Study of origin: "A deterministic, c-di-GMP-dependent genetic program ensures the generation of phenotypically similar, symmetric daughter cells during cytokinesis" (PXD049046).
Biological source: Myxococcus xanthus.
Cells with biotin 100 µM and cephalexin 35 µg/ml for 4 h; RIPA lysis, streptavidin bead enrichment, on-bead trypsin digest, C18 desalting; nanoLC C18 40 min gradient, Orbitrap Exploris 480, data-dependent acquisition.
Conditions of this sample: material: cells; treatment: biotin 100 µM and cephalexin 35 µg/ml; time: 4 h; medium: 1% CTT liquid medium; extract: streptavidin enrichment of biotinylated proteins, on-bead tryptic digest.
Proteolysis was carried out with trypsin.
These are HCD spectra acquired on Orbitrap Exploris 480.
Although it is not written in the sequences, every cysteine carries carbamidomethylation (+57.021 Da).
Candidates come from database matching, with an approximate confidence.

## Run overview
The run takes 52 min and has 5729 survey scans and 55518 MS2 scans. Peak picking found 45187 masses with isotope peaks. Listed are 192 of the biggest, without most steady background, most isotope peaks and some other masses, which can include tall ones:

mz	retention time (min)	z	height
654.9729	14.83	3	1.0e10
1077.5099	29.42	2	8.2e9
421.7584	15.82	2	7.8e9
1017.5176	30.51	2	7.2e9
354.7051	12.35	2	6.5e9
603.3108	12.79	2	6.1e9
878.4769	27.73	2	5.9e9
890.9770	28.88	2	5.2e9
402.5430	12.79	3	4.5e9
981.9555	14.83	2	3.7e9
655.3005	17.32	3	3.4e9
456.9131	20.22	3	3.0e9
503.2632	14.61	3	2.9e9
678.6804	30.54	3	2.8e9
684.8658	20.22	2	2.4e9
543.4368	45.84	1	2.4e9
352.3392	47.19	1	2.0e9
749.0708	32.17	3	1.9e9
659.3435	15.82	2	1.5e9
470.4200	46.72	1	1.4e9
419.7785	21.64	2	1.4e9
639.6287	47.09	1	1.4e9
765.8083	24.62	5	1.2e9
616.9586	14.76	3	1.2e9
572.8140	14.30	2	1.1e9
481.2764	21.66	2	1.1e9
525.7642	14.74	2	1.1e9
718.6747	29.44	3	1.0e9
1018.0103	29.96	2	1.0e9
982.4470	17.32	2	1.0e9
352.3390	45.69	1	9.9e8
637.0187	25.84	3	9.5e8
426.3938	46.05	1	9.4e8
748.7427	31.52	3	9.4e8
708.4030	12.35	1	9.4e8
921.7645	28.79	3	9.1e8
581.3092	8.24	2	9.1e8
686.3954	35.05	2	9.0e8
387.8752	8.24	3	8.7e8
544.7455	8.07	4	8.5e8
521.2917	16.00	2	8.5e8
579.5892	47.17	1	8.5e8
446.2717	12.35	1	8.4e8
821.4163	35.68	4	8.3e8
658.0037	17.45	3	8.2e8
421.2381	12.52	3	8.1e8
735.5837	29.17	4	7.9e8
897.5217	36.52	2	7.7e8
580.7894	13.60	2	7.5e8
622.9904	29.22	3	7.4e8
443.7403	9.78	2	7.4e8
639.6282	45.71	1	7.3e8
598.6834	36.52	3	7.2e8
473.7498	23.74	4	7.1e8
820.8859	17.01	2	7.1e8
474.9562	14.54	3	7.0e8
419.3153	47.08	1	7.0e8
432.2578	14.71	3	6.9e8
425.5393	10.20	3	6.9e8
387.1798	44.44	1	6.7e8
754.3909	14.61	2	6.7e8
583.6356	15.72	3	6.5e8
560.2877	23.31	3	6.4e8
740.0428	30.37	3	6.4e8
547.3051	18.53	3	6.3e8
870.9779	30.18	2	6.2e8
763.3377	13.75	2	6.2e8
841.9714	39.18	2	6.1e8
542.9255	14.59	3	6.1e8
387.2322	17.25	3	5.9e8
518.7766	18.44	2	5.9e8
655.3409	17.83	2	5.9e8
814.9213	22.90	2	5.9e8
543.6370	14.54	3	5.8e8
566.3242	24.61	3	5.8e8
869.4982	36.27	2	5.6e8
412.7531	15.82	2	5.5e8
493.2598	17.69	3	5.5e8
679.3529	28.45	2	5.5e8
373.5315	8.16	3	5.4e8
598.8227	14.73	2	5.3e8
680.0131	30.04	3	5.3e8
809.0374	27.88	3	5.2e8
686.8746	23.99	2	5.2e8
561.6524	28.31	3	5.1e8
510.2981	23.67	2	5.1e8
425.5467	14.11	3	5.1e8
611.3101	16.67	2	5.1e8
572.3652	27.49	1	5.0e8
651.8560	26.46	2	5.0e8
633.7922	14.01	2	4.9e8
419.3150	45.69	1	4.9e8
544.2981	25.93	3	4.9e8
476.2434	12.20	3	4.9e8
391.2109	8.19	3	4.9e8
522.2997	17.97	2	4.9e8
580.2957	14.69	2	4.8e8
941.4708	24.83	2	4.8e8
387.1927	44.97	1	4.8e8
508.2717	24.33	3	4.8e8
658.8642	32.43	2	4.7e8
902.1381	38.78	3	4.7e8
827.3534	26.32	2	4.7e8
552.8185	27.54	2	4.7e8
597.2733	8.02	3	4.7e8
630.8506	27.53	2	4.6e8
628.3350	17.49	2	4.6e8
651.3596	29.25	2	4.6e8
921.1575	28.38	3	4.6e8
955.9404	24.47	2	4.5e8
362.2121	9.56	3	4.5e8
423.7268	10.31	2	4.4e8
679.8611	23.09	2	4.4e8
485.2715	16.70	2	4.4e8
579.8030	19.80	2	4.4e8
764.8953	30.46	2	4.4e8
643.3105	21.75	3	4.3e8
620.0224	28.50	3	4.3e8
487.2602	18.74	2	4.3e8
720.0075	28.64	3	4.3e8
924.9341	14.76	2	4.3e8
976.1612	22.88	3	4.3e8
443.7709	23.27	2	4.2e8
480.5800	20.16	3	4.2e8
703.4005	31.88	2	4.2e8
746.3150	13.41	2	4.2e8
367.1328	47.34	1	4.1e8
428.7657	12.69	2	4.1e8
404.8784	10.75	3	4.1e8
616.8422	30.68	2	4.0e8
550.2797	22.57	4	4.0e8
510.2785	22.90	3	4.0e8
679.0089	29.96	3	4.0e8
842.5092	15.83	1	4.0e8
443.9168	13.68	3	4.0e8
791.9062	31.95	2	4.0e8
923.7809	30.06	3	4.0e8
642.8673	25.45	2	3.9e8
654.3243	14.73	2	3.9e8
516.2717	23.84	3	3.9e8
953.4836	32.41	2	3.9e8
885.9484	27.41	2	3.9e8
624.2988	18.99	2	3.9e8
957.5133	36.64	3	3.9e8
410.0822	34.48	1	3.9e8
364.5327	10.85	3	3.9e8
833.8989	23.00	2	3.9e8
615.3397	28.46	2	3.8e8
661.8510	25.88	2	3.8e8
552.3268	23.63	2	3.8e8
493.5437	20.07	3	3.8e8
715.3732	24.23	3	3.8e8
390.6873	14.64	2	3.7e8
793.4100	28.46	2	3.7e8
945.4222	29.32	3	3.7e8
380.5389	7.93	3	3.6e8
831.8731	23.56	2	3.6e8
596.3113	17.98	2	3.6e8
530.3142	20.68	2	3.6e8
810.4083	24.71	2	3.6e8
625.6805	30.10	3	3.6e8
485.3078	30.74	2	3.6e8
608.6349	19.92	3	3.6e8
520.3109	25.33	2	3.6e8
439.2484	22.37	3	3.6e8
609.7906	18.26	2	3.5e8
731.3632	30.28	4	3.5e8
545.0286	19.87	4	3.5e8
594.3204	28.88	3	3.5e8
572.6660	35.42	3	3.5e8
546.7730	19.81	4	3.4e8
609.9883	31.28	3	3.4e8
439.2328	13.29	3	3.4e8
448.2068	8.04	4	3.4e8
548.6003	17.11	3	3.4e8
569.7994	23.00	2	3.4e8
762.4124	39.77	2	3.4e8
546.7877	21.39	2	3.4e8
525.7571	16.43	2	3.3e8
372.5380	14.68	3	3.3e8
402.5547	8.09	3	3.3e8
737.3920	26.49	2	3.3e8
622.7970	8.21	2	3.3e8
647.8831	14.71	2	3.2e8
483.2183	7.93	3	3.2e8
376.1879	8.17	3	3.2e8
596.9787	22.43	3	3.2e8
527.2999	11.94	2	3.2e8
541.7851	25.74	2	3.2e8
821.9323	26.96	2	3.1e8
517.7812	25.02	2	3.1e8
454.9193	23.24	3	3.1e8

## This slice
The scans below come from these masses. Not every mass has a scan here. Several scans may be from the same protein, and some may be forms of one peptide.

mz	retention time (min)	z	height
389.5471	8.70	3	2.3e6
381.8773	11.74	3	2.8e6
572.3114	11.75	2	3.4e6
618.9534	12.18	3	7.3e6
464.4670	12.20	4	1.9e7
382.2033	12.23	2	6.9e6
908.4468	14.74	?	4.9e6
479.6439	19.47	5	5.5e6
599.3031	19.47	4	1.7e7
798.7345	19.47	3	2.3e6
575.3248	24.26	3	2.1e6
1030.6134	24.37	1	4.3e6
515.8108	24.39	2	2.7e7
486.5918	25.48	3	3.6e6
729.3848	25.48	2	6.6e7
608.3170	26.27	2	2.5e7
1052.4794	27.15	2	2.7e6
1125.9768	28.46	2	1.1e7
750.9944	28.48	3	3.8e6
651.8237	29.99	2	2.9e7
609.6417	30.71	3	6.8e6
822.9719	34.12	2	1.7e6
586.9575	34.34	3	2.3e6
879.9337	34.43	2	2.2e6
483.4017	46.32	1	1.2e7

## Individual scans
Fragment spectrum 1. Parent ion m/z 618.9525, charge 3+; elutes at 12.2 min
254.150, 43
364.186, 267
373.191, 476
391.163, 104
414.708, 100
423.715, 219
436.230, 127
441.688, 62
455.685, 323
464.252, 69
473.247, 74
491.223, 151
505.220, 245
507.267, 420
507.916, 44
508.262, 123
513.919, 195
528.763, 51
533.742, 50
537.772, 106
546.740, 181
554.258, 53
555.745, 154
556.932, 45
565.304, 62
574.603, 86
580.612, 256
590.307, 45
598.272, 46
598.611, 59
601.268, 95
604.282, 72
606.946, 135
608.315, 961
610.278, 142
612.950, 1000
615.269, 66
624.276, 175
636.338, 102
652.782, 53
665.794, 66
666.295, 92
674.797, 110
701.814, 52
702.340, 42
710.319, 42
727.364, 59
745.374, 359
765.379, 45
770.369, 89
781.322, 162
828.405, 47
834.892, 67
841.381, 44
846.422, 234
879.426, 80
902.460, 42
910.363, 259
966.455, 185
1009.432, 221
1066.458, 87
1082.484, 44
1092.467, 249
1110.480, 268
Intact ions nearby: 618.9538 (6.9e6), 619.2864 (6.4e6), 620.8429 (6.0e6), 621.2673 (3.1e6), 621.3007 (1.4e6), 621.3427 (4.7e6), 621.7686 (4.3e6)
Proposed peptide: DAEHRGDEVTHTAFNR 0.99
From: Phosphate transport regulator (MXAN_2281, Q1DA21)
Labelled peaks:
612.95: parent-H2O+++
608.32: y5
373.19: y6++
507.27: y4
745.37: y6
455.69: b8++
1110.48: b10
364.19: y6-H2O++
910.36: b8
580.61: y15+++
1092.47: b10-H2O
505.22: b9++
846.42: y7
1009.43: b9
423.72: y7++
513.92: y13+++
546.74: b10-H2O++
624.28: b11++
781.32: b7
555.75: b10++
436.23: y3
674.80: b12++
537.77: y9++
391.16: b7++
414.71: y7-H2O++
666.30: b6
770.37: y13++
473.25: y8++
834.89: y14++
615.27: b11-H2O++
665.79: b12-H2O++
727.36: y6-H2O
528.76: y9-H2O++
828.41: y7-H2O
556.93: y14+++
590.31: y5-H2O
1082.48: a10
710.32: b13++
Looks chimeric with: ASISNEATGM[+15.9949]IK (2+), giving y4 464.25, y5 565.30, y6 636.34, y7 765.38, y8 879.43, y9 966.46

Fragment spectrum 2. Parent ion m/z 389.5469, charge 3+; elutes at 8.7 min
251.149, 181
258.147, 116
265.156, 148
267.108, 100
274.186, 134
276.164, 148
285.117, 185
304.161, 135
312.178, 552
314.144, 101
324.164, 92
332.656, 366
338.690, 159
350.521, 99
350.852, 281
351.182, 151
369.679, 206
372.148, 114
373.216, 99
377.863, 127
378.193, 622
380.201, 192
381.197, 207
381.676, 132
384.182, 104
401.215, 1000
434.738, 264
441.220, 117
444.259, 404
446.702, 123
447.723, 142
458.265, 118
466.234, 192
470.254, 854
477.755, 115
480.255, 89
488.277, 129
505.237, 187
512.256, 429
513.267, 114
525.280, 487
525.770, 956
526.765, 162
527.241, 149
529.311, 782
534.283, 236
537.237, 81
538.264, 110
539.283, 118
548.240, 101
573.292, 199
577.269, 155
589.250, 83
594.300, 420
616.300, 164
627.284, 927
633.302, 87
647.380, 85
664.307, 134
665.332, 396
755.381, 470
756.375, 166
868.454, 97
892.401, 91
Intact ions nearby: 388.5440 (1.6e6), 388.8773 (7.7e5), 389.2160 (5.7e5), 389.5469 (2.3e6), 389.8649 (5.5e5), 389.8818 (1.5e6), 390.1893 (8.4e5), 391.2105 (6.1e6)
Proposed peptide: VQALKDAEHR 0.99
From: Phosphate transport regulator (MXAN_2281, Q1DA21)
Labelled peaks:
525.77: y9-NH3++
627.28: y5
470.25: y8++
378.19: y6++
312.18: y2
525.28: y9-H2O++
755.38: y6
512.26: y4
434.74: y7++
534.28: y9++
369.68: y6-NH3++
441.22: y3
314.14: y5++
267.11: EH internal

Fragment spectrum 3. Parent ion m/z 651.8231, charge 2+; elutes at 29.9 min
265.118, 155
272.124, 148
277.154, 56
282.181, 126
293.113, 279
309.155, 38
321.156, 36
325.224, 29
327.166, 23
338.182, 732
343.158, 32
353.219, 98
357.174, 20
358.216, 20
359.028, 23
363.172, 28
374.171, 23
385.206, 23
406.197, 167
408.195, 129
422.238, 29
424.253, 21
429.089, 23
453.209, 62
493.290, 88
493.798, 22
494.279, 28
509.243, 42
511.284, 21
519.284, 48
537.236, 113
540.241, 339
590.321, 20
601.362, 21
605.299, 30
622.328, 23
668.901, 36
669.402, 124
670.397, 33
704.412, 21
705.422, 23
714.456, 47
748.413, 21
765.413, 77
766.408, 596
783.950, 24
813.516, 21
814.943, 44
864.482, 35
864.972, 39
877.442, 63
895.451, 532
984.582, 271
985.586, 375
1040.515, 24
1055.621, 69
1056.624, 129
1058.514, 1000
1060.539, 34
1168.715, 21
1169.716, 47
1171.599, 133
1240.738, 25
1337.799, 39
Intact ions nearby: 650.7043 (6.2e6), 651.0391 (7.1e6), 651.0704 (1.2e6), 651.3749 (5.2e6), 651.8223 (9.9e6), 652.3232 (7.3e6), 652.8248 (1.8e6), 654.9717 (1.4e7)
Proposed peptide: MLYELLSDYR 0.99
From: Phosphate transport regulator (MXAN_2281, Q1DA21)
Labelled peaks:
1058.51: y8
338.18: y2
766.41: y6
895.45: y7
540.24: y4
293.11: YE internal
406.20: LYE internal
265.12: YE-CO internal
1171.60: y9
408.20: b3
537.24: b4
877.44: y7-H2O
453.21: y3
277.15: LY internal
519.28: LYEL internal
509.24: a4
321.16: y2-NH3
327.17: y5++
Looks chimeric with: GDVIASAPALAPALLSEAKR (3+), giving b3 272.12, b4 385.21, y5 590.32, y9 984.58, y10 1055.62

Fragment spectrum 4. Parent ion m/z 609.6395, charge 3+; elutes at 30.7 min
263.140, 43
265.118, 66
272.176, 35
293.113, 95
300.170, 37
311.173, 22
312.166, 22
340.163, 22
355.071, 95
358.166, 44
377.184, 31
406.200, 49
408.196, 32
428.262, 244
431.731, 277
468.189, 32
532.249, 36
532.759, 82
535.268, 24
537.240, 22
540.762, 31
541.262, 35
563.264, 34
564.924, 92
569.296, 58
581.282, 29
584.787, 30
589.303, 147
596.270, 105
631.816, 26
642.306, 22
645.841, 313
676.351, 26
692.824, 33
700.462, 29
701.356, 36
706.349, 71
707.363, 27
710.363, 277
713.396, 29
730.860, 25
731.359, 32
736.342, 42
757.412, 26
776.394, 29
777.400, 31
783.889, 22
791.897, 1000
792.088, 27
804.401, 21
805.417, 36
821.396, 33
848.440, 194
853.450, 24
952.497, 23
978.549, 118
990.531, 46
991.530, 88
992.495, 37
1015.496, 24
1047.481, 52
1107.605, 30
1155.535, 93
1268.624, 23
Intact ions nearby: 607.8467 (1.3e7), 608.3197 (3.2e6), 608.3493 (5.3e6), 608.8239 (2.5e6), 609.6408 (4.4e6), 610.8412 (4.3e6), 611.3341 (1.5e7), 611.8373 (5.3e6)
Against scan 3, the neutral mass is about 524.27 Da heavier. Recurring here: that scan's b3 and b4. Shifted by that mass, divided by the ion's charge: that scan's y5++ to 589.30 (y10++ here).
Proposed peptide: MLYELLSDYRDVGPR 0.98
From: Phosphate transport regulator (MXAN_2281, Q1DA21)
Labelled peaks:
791.90: y13++
645.84: y11++
710.36: y12++
431.73: y7++
428.26: y4
848.44: y14++
589.30: y10++
293.11: YE internal
532.76: y9++
265.12: YE-CO internal
1047.48: y9-NH3
406.20: LYE internal
263.14: y5-H2O++
701.36: y12-H2O++
272.18: y2
408.20: b3
537.24: b4
312.17: y3-NH3

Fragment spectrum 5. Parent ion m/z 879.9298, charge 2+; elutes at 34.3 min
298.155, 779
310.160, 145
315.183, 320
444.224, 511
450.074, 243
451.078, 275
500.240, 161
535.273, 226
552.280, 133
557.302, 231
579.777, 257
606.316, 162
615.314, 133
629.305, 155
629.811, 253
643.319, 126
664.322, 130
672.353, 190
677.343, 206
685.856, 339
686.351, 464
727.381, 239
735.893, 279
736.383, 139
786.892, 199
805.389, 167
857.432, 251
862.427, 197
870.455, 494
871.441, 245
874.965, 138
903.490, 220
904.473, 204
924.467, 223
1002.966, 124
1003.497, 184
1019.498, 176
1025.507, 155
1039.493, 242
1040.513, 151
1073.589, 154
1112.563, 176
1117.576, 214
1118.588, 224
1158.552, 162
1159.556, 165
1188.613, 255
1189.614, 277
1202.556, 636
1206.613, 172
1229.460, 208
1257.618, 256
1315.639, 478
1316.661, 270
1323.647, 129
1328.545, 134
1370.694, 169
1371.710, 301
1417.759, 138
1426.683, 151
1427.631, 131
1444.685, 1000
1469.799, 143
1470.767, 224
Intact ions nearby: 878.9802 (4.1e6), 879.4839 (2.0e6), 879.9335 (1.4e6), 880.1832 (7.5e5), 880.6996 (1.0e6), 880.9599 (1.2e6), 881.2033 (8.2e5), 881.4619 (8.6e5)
Proposed peptide: WKEIYDFIETATDK 0.99
From: Phosphate transport regulator (MXAN_2281, Q1DA21)
Labelled peaks:
1444.69: y12
298.16: b2-NH3
1202.56: y10
444.22: b3
1315.64: y11
315.18: b2
1039.49: y9
557.30: b4
535.27: y5
924.47: y8
786.89: y13++
1426.68: y12-H2O

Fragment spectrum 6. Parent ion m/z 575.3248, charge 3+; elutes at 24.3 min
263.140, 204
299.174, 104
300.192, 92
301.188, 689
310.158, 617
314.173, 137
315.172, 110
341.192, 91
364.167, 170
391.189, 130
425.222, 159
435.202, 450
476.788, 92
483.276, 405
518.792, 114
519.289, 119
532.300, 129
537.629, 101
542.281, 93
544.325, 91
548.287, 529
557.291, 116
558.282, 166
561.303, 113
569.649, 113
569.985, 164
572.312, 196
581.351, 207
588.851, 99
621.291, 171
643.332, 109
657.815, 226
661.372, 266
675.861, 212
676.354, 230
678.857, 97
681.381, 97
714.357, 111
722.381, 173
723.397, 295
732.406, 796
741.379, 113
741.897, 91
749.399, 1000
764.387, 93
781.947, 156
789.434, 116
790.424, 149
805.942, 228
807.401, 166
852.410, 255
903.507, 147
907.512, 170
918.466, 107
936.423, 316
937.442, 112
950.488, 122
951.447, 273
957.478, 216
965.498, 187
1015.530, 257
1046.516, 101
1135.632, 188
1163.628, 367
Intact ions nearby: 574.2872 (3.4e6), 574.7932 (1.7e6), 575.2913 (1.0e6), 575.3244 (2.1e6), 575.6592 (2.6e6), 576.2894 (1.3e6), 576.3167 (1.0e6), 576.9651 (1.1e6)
Proposed peptide: LIK[+226.0776]KPEQILAGCK 0.90
From: Phosphate transport regulator (MXAN_2281, Q1DA21)
Labelled peaks:
749.40: y11++
548.29: y5
435.20: y4
661.37: y6
1015.53: y9
805.94: y12++
581.35: b3
572.31: y10++
364.17: y3
569.99: parent-NH3+++ M+1
532.30: b7++
789.43: y7
569.65: parent-NH3+++
918.47: y8
537.63: y12+++
588.85: b8++

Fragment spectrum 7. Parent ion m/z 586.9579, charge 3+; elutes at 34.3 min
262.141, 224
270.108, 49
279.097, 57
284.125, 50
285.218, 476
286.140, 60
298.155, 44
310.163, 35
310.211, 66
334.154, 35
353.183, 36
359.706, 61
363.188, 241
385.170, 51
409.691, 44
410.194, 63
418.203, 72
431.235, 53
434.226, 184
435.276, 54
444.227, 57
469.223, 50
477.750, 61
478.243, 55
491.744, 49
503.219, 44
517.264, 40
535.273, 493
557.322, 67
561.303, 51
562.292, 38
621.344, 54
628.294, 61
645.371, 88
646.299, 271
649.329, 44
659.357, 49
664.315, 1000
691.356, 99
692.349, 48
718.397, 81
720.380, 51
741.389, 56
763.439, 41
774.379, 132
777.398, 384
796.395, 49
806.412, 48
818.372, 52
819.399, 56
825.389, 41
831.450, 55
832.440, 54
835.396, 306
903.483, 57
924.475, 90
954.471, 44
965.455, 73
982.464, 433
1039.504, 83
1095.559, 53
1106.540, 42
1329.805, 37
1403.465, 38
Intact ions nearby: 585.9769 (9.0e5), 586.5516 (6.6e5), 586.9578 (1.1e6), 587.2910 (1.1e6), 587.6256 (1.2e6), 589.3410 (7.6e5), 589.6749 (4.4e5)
Same neutral mass as scan 5, in a different charge state and at about the same time. Recurring here: scan 5's b3, y5, y8 and y9.
Proposed peptide: WKEIYDFIETATDK 0.99
From: Phosphate transport regulator (MXAN_2281, Q1DA21)
Labelled peaks:
664.32: y6
535.27: y5
982.46: b7
777.40: y7
835.40: b6
646.30: y6-H2O
363.19: y3
262.14: y2
434.23: y4
924.48: y8
1039.50: y9
965.46: b7-NH3
418.20: b6++
444.23: b3
279.10: YD internal
1095.56: b8
818.37: b6-NH3
720.38: b5
491.74: b7++
954.47: a7
298.16: b2-NH3
409.69: b6-NH3++
649.33: y11-H2O++
517.26: y5-H2O

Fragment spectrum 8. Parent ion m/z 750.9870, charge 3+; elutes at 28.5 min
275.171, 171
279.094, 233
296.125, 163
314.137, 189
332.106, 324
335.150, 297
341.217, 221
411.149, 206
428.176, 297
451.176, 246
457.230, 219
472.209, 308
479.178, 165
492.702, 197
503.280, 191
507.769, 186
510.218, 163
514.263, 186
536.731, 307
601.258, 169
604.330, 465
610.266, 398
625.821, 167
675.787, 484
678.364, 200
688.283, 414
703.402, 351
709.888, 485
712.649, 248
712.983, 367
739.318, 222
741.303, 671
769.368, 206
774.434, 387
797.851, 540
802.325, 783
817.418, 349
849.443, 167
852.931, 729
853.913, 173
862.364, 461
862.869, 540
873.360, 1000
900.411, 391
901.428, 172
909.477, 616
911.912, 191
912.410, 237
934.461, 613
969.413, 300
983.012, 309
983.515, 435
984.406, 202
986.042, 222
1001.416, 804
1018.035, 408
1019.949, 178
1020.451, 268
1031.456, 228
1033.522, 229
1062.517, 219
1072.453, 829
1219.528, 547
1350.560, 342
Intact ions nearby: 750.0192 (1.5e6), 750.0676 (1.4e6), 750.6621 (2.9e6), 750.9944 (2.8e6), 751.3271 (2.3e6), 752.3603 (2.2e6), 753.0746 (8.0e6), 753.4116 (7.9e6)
Proposed peptide: SDEFFDDFDAQCAVTVEGAK 0.90
From: Phosphate transport regulator (MXAN_2281, Q1DA21)
Labelled peaks:
934.46: y9
604.33: y6
774.43: y8
703.40: y7
332.11: b3
1062.52: y10
503.28: y5
275.17: y3
479.18: b4

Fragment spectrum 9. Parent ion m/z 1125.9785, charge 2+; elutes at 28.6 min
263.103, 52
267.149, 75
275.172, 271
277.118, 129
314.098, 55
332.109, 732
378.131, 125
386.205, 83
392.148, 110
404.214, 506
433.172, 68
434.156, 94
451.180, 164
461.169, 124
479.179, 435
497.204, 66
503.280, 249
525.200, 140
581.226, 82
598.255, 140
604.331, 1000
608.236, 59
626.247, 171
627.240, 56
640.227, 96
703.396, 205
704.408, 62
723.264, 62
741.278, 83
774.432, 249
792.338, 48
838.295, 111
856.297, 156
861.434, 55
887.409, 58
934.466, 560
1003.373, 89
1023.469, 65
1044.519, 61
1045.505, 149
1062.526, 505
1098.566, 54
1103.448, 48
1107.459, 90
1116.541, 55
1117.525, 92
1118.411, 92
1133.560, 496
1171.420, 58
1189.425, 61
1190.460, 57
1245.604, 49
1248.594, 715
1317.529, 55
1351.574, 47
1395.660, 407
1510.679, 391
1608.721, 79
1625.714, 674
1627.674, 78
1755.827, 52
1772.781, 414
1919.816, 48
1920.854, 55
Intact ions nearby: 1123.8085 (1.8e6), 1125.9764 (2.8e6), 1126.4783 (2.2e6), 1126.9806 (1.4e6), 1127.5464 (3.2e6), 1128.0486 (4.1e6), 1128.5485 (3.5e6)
Same neutral mass as scan 8, in a different charge state and at about the same time. Shared peaks include scan 8's b4, y3, y5, y6, y7, y8, y9 and y10.
Proposed peptide: SDEFFDDFDAQCAVTVEGAK 0.99
From: Phosphate transport regulator (MXAN_2281, Q1DA21)
Labelled peaks:
604.33: y6
332.11: b3
1248.59: y12
1625.71: y15
934.47: y9
404.21: y4
1062.53: y10
1133.56: y11
479.18: b4
1772.78: y16
1395.66: y13
1510.68: y14
275.17: y3
503.28: y5
774.43: y8
703.40: y7
626.25: b5
451.18: a4
856.30: b7
1045.51: y10-NH3
598.26: a5
525.20: FFDD internal
277.12: EF internal
378.13: FDD internal
461.17: b4-H2O
838.30: b7-H2O
392.15: DEF internal
1118.41: b9
1003.37: b8
741.28: b6
386.21: y4-H2O
723.26: b6-H2O
1189.43: b10
1044.52: y10-H2O
608.24: b5-H2O
1171.42: b10-H2O
1116.54: y11-NH3
314.10: b3-H2O
263.10: FD internal

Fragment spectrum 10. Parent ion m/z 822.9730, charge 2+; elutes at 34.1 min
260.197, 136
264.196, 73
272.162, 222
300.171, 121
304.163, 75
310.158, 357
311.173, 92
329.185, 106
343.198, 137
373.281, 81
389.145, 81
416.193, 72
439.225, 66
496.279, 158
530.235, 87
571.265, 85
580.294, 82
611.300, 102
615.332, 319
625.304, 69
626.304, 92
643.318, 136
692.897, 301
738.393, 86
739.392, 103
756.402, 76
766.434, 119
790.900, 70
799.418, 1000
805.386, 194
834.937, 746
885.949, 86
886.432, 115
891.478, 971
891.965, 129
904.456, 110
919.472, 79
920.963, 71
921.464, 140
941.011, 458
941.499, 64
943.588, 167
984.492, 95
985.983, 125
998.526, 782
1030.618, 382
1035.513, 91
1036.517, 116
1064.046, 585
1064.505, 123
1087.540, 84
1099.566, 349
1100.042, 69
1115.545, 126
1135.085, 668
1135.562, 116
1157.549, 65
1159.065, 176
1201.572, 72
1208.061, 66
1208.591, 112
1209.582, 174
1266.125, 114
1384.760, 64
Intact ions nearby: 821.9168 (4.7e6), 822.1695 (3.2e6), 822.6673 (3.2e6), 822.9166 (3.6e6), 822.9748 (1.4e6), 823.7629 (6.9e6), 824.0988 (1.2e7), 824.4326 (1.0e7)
Proposed peptide: LFK[+226.0776]SGADTLLIIK 0.40
From: Phosphate transport regulator (MXAN_2281, Q1DA21), if the peptide is right
Labelled peaks:
1030.62: y10
615.33: b3
692.90: y11++
943.59: y9
260.20: y2
766.43: y12++
580.29: b9++
373.28: y3

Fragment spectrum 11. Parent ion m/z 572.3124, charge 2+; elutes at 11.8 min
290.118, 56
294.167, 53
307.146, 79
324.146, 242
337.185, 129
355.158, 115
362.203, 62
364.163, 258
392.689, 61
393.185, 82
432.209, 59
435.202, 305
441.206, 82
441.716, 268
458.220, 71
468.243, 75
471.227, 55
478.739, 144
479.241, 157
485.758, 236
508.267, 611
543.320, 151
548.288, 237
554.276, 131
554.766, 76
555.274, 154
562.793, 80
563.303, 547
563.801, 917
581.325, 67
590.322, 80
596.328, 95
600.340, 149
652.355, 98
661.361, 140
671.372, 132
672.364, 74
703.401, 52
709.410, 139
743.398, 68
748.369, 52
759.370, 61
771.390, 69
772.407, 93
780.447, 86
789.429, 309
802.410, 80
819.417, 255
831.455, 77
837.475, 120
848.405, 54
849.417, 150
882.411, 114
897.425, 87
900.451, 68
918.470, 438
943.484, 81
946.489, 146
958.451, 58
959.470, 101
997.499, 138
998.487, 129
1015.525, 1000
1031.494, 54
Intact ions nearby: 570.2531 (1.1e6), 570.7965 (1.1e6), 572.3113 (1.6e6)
Compared with scan 6, this peptide measures about 580.34 Da lighter. Shared peaks include scan 6's y3, y4, y5, y6, y7, y8 and y9.
Proposed peptide: KPEQILAGCK 0.99
From: Phosphate transport regulator (MXAN_2281, Q1DA21)
Labelled peaks:
1015.53: y9
563.80: parent-NH3++
508.27: y9++
563.30: parent-H2O++
918.47: y8
789.43: y7
435.20: y4
364.16: y3
548.29: y5
661.36: y6
997.50: b9
337.19: b3-H2O
998.49: y9-NH3
837.48: b8
772.41: y7-NH3
780.45: b7
307.15: y2
468.24: PEQI internal
900.45: y8-H2O
581.33: PEQIL internal
290.12: y2-NH3

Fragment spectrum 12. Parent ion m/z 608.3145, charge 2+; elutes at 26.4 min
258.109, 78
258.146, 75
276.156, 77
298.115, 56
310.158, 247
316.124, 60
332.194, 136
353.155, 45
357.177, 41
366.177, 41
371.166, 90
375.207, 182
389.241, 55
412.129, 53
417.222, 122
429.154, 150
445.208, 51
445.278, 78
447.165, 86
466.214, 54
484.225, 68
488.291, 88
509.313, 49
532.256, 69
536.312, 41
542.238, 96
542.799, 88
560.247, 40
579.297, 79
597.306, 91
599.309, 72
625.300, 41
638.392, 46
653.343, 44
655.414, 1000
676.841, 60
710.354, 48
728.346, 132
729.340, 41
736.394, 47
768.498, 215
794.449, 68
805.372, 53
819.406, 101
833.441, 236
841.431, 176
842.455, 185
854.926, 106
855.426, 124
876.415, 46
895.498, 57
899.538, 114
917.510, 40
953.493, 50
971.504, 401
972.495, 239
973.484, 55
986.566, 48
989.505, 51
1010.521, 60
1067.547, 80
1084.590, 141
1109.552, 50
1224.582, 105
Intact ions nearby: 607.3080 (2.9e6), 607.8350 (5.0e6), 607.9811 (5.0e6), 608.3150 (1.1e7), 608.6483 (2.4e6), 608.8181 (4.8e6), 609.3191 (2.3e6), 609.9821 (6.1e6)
Proposed peptide: MLEK[+226.0776]LMPK 0.90
From: Phosphate transport regulator (MXAN_2281, Q1DA21)
Labelled peaks:
971.50: y6
842.46: y5
375.21: y3
841.43: b5
1084.59: y7
728.35: b4
597.31: LEK[+226.0776] internal
542.80: y7++
488.29: y4
579.30: LEK[+226.0776]-H2O internal
599.31: parent-H2O++
953.49: y6-H2O

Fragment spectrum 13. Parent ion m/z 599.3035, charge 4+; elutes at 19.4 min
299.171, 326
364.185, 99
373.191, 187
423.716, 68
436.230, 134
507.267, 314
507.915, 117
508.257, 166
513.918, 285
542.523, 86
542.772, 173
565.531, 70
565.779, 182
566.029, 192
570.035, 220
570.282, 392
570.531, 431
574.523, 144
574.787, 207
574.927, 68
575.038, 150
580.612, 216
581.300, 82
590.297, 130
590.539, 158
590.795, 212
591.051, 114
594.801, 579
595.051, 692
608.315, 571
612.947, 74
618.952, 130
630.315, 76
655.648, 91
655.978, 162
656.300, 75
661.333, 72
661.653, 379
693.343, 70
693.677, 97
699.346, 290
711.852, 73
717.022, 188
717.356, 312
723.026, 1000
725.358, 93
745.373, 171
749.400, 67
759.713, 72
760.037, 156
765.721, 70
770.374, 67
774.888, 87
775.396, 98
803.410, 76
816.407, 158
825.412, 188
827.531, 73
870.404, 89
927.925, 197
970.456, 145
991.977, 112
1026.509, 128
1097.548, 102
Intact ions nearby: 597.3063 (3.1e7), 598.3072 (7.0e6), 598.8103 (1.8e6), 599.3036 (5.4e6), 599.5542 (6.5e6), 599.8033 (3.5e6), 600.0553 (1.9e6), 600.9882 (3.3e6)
Compared with scan 1, the neutral mass is about 539.35 Da heavier. Recurring here: scan 1's y4, y5, y6, y6++, y7++, y13++, y13+++ and y15+++. Shifted by that mass, divided by the ion's charge: that scan's b8++ to 725.36 (b13++ here), b9++ to 774.89 (b14++ here), b10++ to 825.41 (b15++ here).
Proposed peptide: VQALKDAEHRGDEVTHTAFNR 0.99
From: Phosphate transport regulator (MXAN_2281, Q1DA21)
Labelled peaks:
723.03: y19+++
595.05: parent-NH3++++
594.80: parent-H2O++++
608.32: y5
661.65: y17+++
299.17: b3
507.27: y4
699.35: y18+++
513.92: y13+++
580.61: y15+++
927.93: y16++
825.41: b15++
373.19: y6++
542.77: y19++++ M+1
745.37: y6
816.41: b15-H2O++
436.23: y3
618.95: y16+++
991.98: y17++
364.19: y6-H2O++
775.40: b14++ M+1
725.36: b13++
774.89: b14++
542.52: y19++++
423.72: y7++
770.37: y13++

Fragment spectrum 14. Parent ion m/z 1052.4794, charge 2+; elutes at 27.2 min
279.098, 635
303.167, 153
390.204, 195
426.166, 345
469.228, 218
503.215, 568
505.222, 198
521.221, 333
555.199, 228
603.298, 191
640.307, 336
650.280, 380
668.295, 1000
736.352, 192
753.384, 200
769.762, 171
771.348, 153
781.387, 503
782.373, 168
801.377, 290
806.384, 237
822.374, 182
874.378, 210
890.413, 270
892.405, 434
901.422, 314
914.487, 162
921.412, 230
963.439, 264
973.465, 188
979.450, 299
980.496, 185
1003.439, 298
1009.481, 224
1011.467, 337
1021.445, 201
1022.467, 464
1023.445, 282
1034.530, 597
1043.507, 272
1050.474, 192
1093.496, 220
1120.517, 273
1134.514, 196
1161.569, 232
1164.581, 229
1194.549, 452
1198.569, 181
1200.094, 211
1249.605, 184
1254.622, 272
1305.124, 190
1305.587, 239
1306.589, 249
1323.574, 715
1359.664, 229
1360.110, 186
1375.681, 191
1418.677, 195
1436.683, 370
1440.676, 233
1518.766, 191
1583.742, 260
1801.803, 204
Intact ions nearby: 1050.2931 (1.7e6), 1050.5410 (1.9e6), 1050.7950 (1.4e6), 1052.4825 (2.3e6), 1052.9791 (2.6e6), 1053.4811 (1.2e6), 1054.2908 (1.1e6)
Proposed peptide: EIYDFIETATDKCQSVAN 0.99
From: Phosphate transport regulator (MXAN_2281, Q1DA21)
Labelled peaks:
668.30: b5
1323.57: y12
279.10: YD internal
503.22: b4-H2O
781.39: b6
1022.47: y9
1194.55: y11
892.41: b7-H2O
650.28: b5-H2O
1436.68: y13
426.17: YDF internal
1011.47: b8
521.22: b4
979.45: y17-NH3++
1583.74: y14
1306.59: y12-H2O M+1
1305.59: y12-H2O
806.38: y7
921.41: y8
1093.50: y10
1801.80: b15
753.38: a6
390.20: y4
1418.68: y13-H2O
303.17: y3

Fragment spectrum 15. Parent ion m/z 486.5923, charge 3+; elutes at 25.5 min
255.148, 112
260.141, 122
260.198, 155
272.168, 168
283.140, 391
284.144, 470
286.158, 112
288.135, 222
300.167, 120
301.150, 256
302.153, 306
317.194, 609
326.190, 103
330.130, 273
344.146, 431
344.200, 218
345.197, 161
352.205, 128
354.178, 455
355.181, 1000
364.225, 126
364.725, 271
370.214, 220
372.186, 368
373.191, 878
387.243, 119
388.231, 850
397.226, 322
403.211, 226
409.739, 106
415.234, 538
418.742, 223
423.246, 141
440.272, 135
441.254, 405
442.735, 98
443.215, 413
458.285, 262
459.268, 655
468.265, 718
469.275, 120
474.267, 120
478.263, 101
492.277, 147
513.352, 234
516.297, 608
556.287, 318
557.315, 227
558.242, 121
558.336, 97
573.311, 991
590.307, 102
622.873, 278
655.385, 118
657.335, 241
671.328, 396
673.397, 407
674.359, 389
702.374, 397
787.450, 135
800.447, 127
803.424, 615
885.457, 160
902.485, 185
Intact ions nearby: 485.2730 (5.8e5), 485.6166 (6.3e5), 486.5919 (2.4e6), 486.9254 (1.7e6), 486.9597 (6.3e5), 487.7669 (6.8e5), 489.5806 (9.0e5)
Proposed peptide: IDDVLDLTNAAAAR 0.99
From: Phosphate transport regulator (MXAN_2281, Q1DA21)
Labelled peaks:
573.31: y6
388.23: y4
459.27: y5
317.19: y3
344.15: b3
443.22: b4
671.33: b6
674.36: y7
330.13: DDV internal
657.34: y7-NH3
885.46: b8
787.45: y8
300.17: y3-NH3
442.74: y9-H2O++

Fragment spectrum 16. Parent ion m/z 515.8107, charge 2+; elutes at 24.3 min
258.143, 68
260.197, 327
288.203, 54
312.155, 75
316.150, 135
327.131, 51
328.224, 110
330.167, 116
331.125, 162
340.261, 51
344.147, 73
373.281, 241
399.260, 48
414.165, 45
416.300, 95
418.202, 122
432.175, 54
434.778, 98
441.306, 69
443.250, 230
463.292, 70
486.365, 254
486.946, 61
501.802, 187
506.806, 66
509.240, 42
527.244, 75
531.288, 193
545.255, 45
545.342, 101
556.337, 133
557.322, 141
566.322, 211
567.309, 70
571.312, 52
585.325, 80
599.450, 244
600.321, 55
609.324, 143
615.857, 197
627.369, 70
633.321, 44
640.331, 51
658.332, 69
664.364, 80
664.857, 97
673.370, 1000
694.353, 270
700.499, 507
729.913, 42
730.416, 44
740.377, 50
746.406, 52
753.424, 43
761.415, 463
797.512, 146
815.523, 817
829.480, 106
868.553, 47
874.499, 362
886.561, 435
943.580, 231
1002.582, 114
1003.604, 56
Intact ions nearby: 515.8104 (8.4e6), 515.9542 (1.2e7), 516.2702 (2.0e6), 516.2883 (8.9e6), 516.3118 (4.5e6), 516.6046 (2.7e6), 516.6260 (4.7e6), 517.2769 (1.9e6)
Proposed peptide: SGADTLLIIK 0.99
From: Phosphate transport regulator (MXAN_2281, Q1DA21)
Labelled peaks:
815.52: y7
700.50: y6
886.56: y8
260.20: y2
486.37: y4
599.45: y5
373.28: y3
943.58: y9
443.25: DTLL internal
331.13: b4
797.51: y7-H2O
330.17: DTL internal
328.22: TLL internal
434.78: y8-H2O++
312.16: DTL-H2O internal
527.24: b6-H2O
463.29: y9-H2O++
441.31: TLLI internal
506.81: parent-H2O++
432.18: b5
640.33: b7-H2O
340.26: LLI internal
399.26: y7-H2O++
868.55: y8-H2O
414.17: b5-H2O
545.26: b6
Looks chimeric with: SLDVEKLSEELRK (3+), giving b3 316.15, y3 416.30, y4 545.34, y6 761.42, y7 874.50

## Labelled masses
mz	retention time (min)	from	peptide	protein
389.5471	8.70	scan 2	VQALKDAEHR	Phosphate transport regulator (Q1DA21)
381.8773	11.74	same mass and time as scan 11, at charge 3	KPEQILAGCK	Phosphate transport regulator (Q1DA21)
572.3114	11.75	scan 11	KPEQILAGCK	Phosphate transport regulator (Q1DA21)
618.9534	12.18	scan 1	DAEHRGDEVTHTAFNR	Phosphate transport regulator (Q1DA21)
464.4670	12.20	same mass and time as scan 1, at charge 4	DAEHRGDEVTHTAFNR	Phosphate transport regulator (Q1DA21)
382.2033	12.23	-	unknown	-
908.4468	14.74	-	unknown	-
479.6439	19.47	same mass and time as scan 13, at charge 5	VQALKDAEHRGDEVTHTAFNR	Phosphate transport regulator (Q1DA21)
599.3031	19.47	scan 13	VQALKDAEHRGDEVTHTAFNR	Phosphate transport regulator (Q1DA21)
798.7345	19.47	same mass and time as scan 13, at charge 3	VQALKDAEHRGDEVTHTAFNR	Phosphate transport regulator (Q1DA21)
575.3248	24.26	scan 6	LIK[+226.0776]KPEQILAGCK	Phosphate transport regulator (Q1DA21)
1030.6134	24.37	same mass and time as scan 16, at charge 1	SGADTLLIIK	Phosphate transport regulator (Q1DA21)
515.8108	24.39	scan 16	SGADTLLIIK	Phosphate transport regulator (Q1DA21)
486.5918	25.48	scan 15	IDDVLDLTNAAAAR	Phosphate transport regulator (Q1DA21)
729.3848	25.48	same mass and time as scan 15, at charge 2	IDDVLDLTNAAAAR	Phosphate transport regulator (Q1DA21)
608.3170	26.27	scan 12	MLEK[+226.0776]LMPK	Phosphate transport regulator (Q1DA21)
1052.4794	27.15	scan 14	EIYDFIETATDKCQSVAN	Phosphate transport regulator (Q1DA21)
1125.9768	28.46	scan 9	SDEFFDDFDAQCAVTVEGAK	Phosphate transport regulator (Q1DA21)
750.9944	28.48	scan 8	SDEFFDDFDAQCAVTVEGAK	Phosphate transport regulator (Q1DA21)
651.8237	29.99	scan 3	MLYELLSDYR	Phosphate transport regulator (Q1DA21)
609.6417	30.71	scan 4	MLYELLSDYRDVGPR	Phosphate transport regulator (Q1DA21)
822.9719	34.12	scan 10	LFK[+226.0776]SGADTLLIIK (only a guess)	Phosphate transport regulator (Q1DA21), if the peptide is right
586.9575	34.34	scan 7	WKEIYDFIETATDK	Phosphate transport regulator (Q1DA21)
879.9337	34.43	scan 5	WKEIYDFIETATDK	Phosphate transport regulator (Q1DA21)
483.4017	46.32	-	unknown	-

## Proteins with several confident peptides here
- Scans 1, 2, 3, 4, 5, 6, 7, 8, 9, 11, 12, 13, 14, 15 and 16: 13 peptides of Phosphate transport regulator (MXAN_2281, Q1DA21). These scans cover residues 1-64, 85-98, 134-146 and 169-198 of its 208 residues. Scan 10 may belong here too.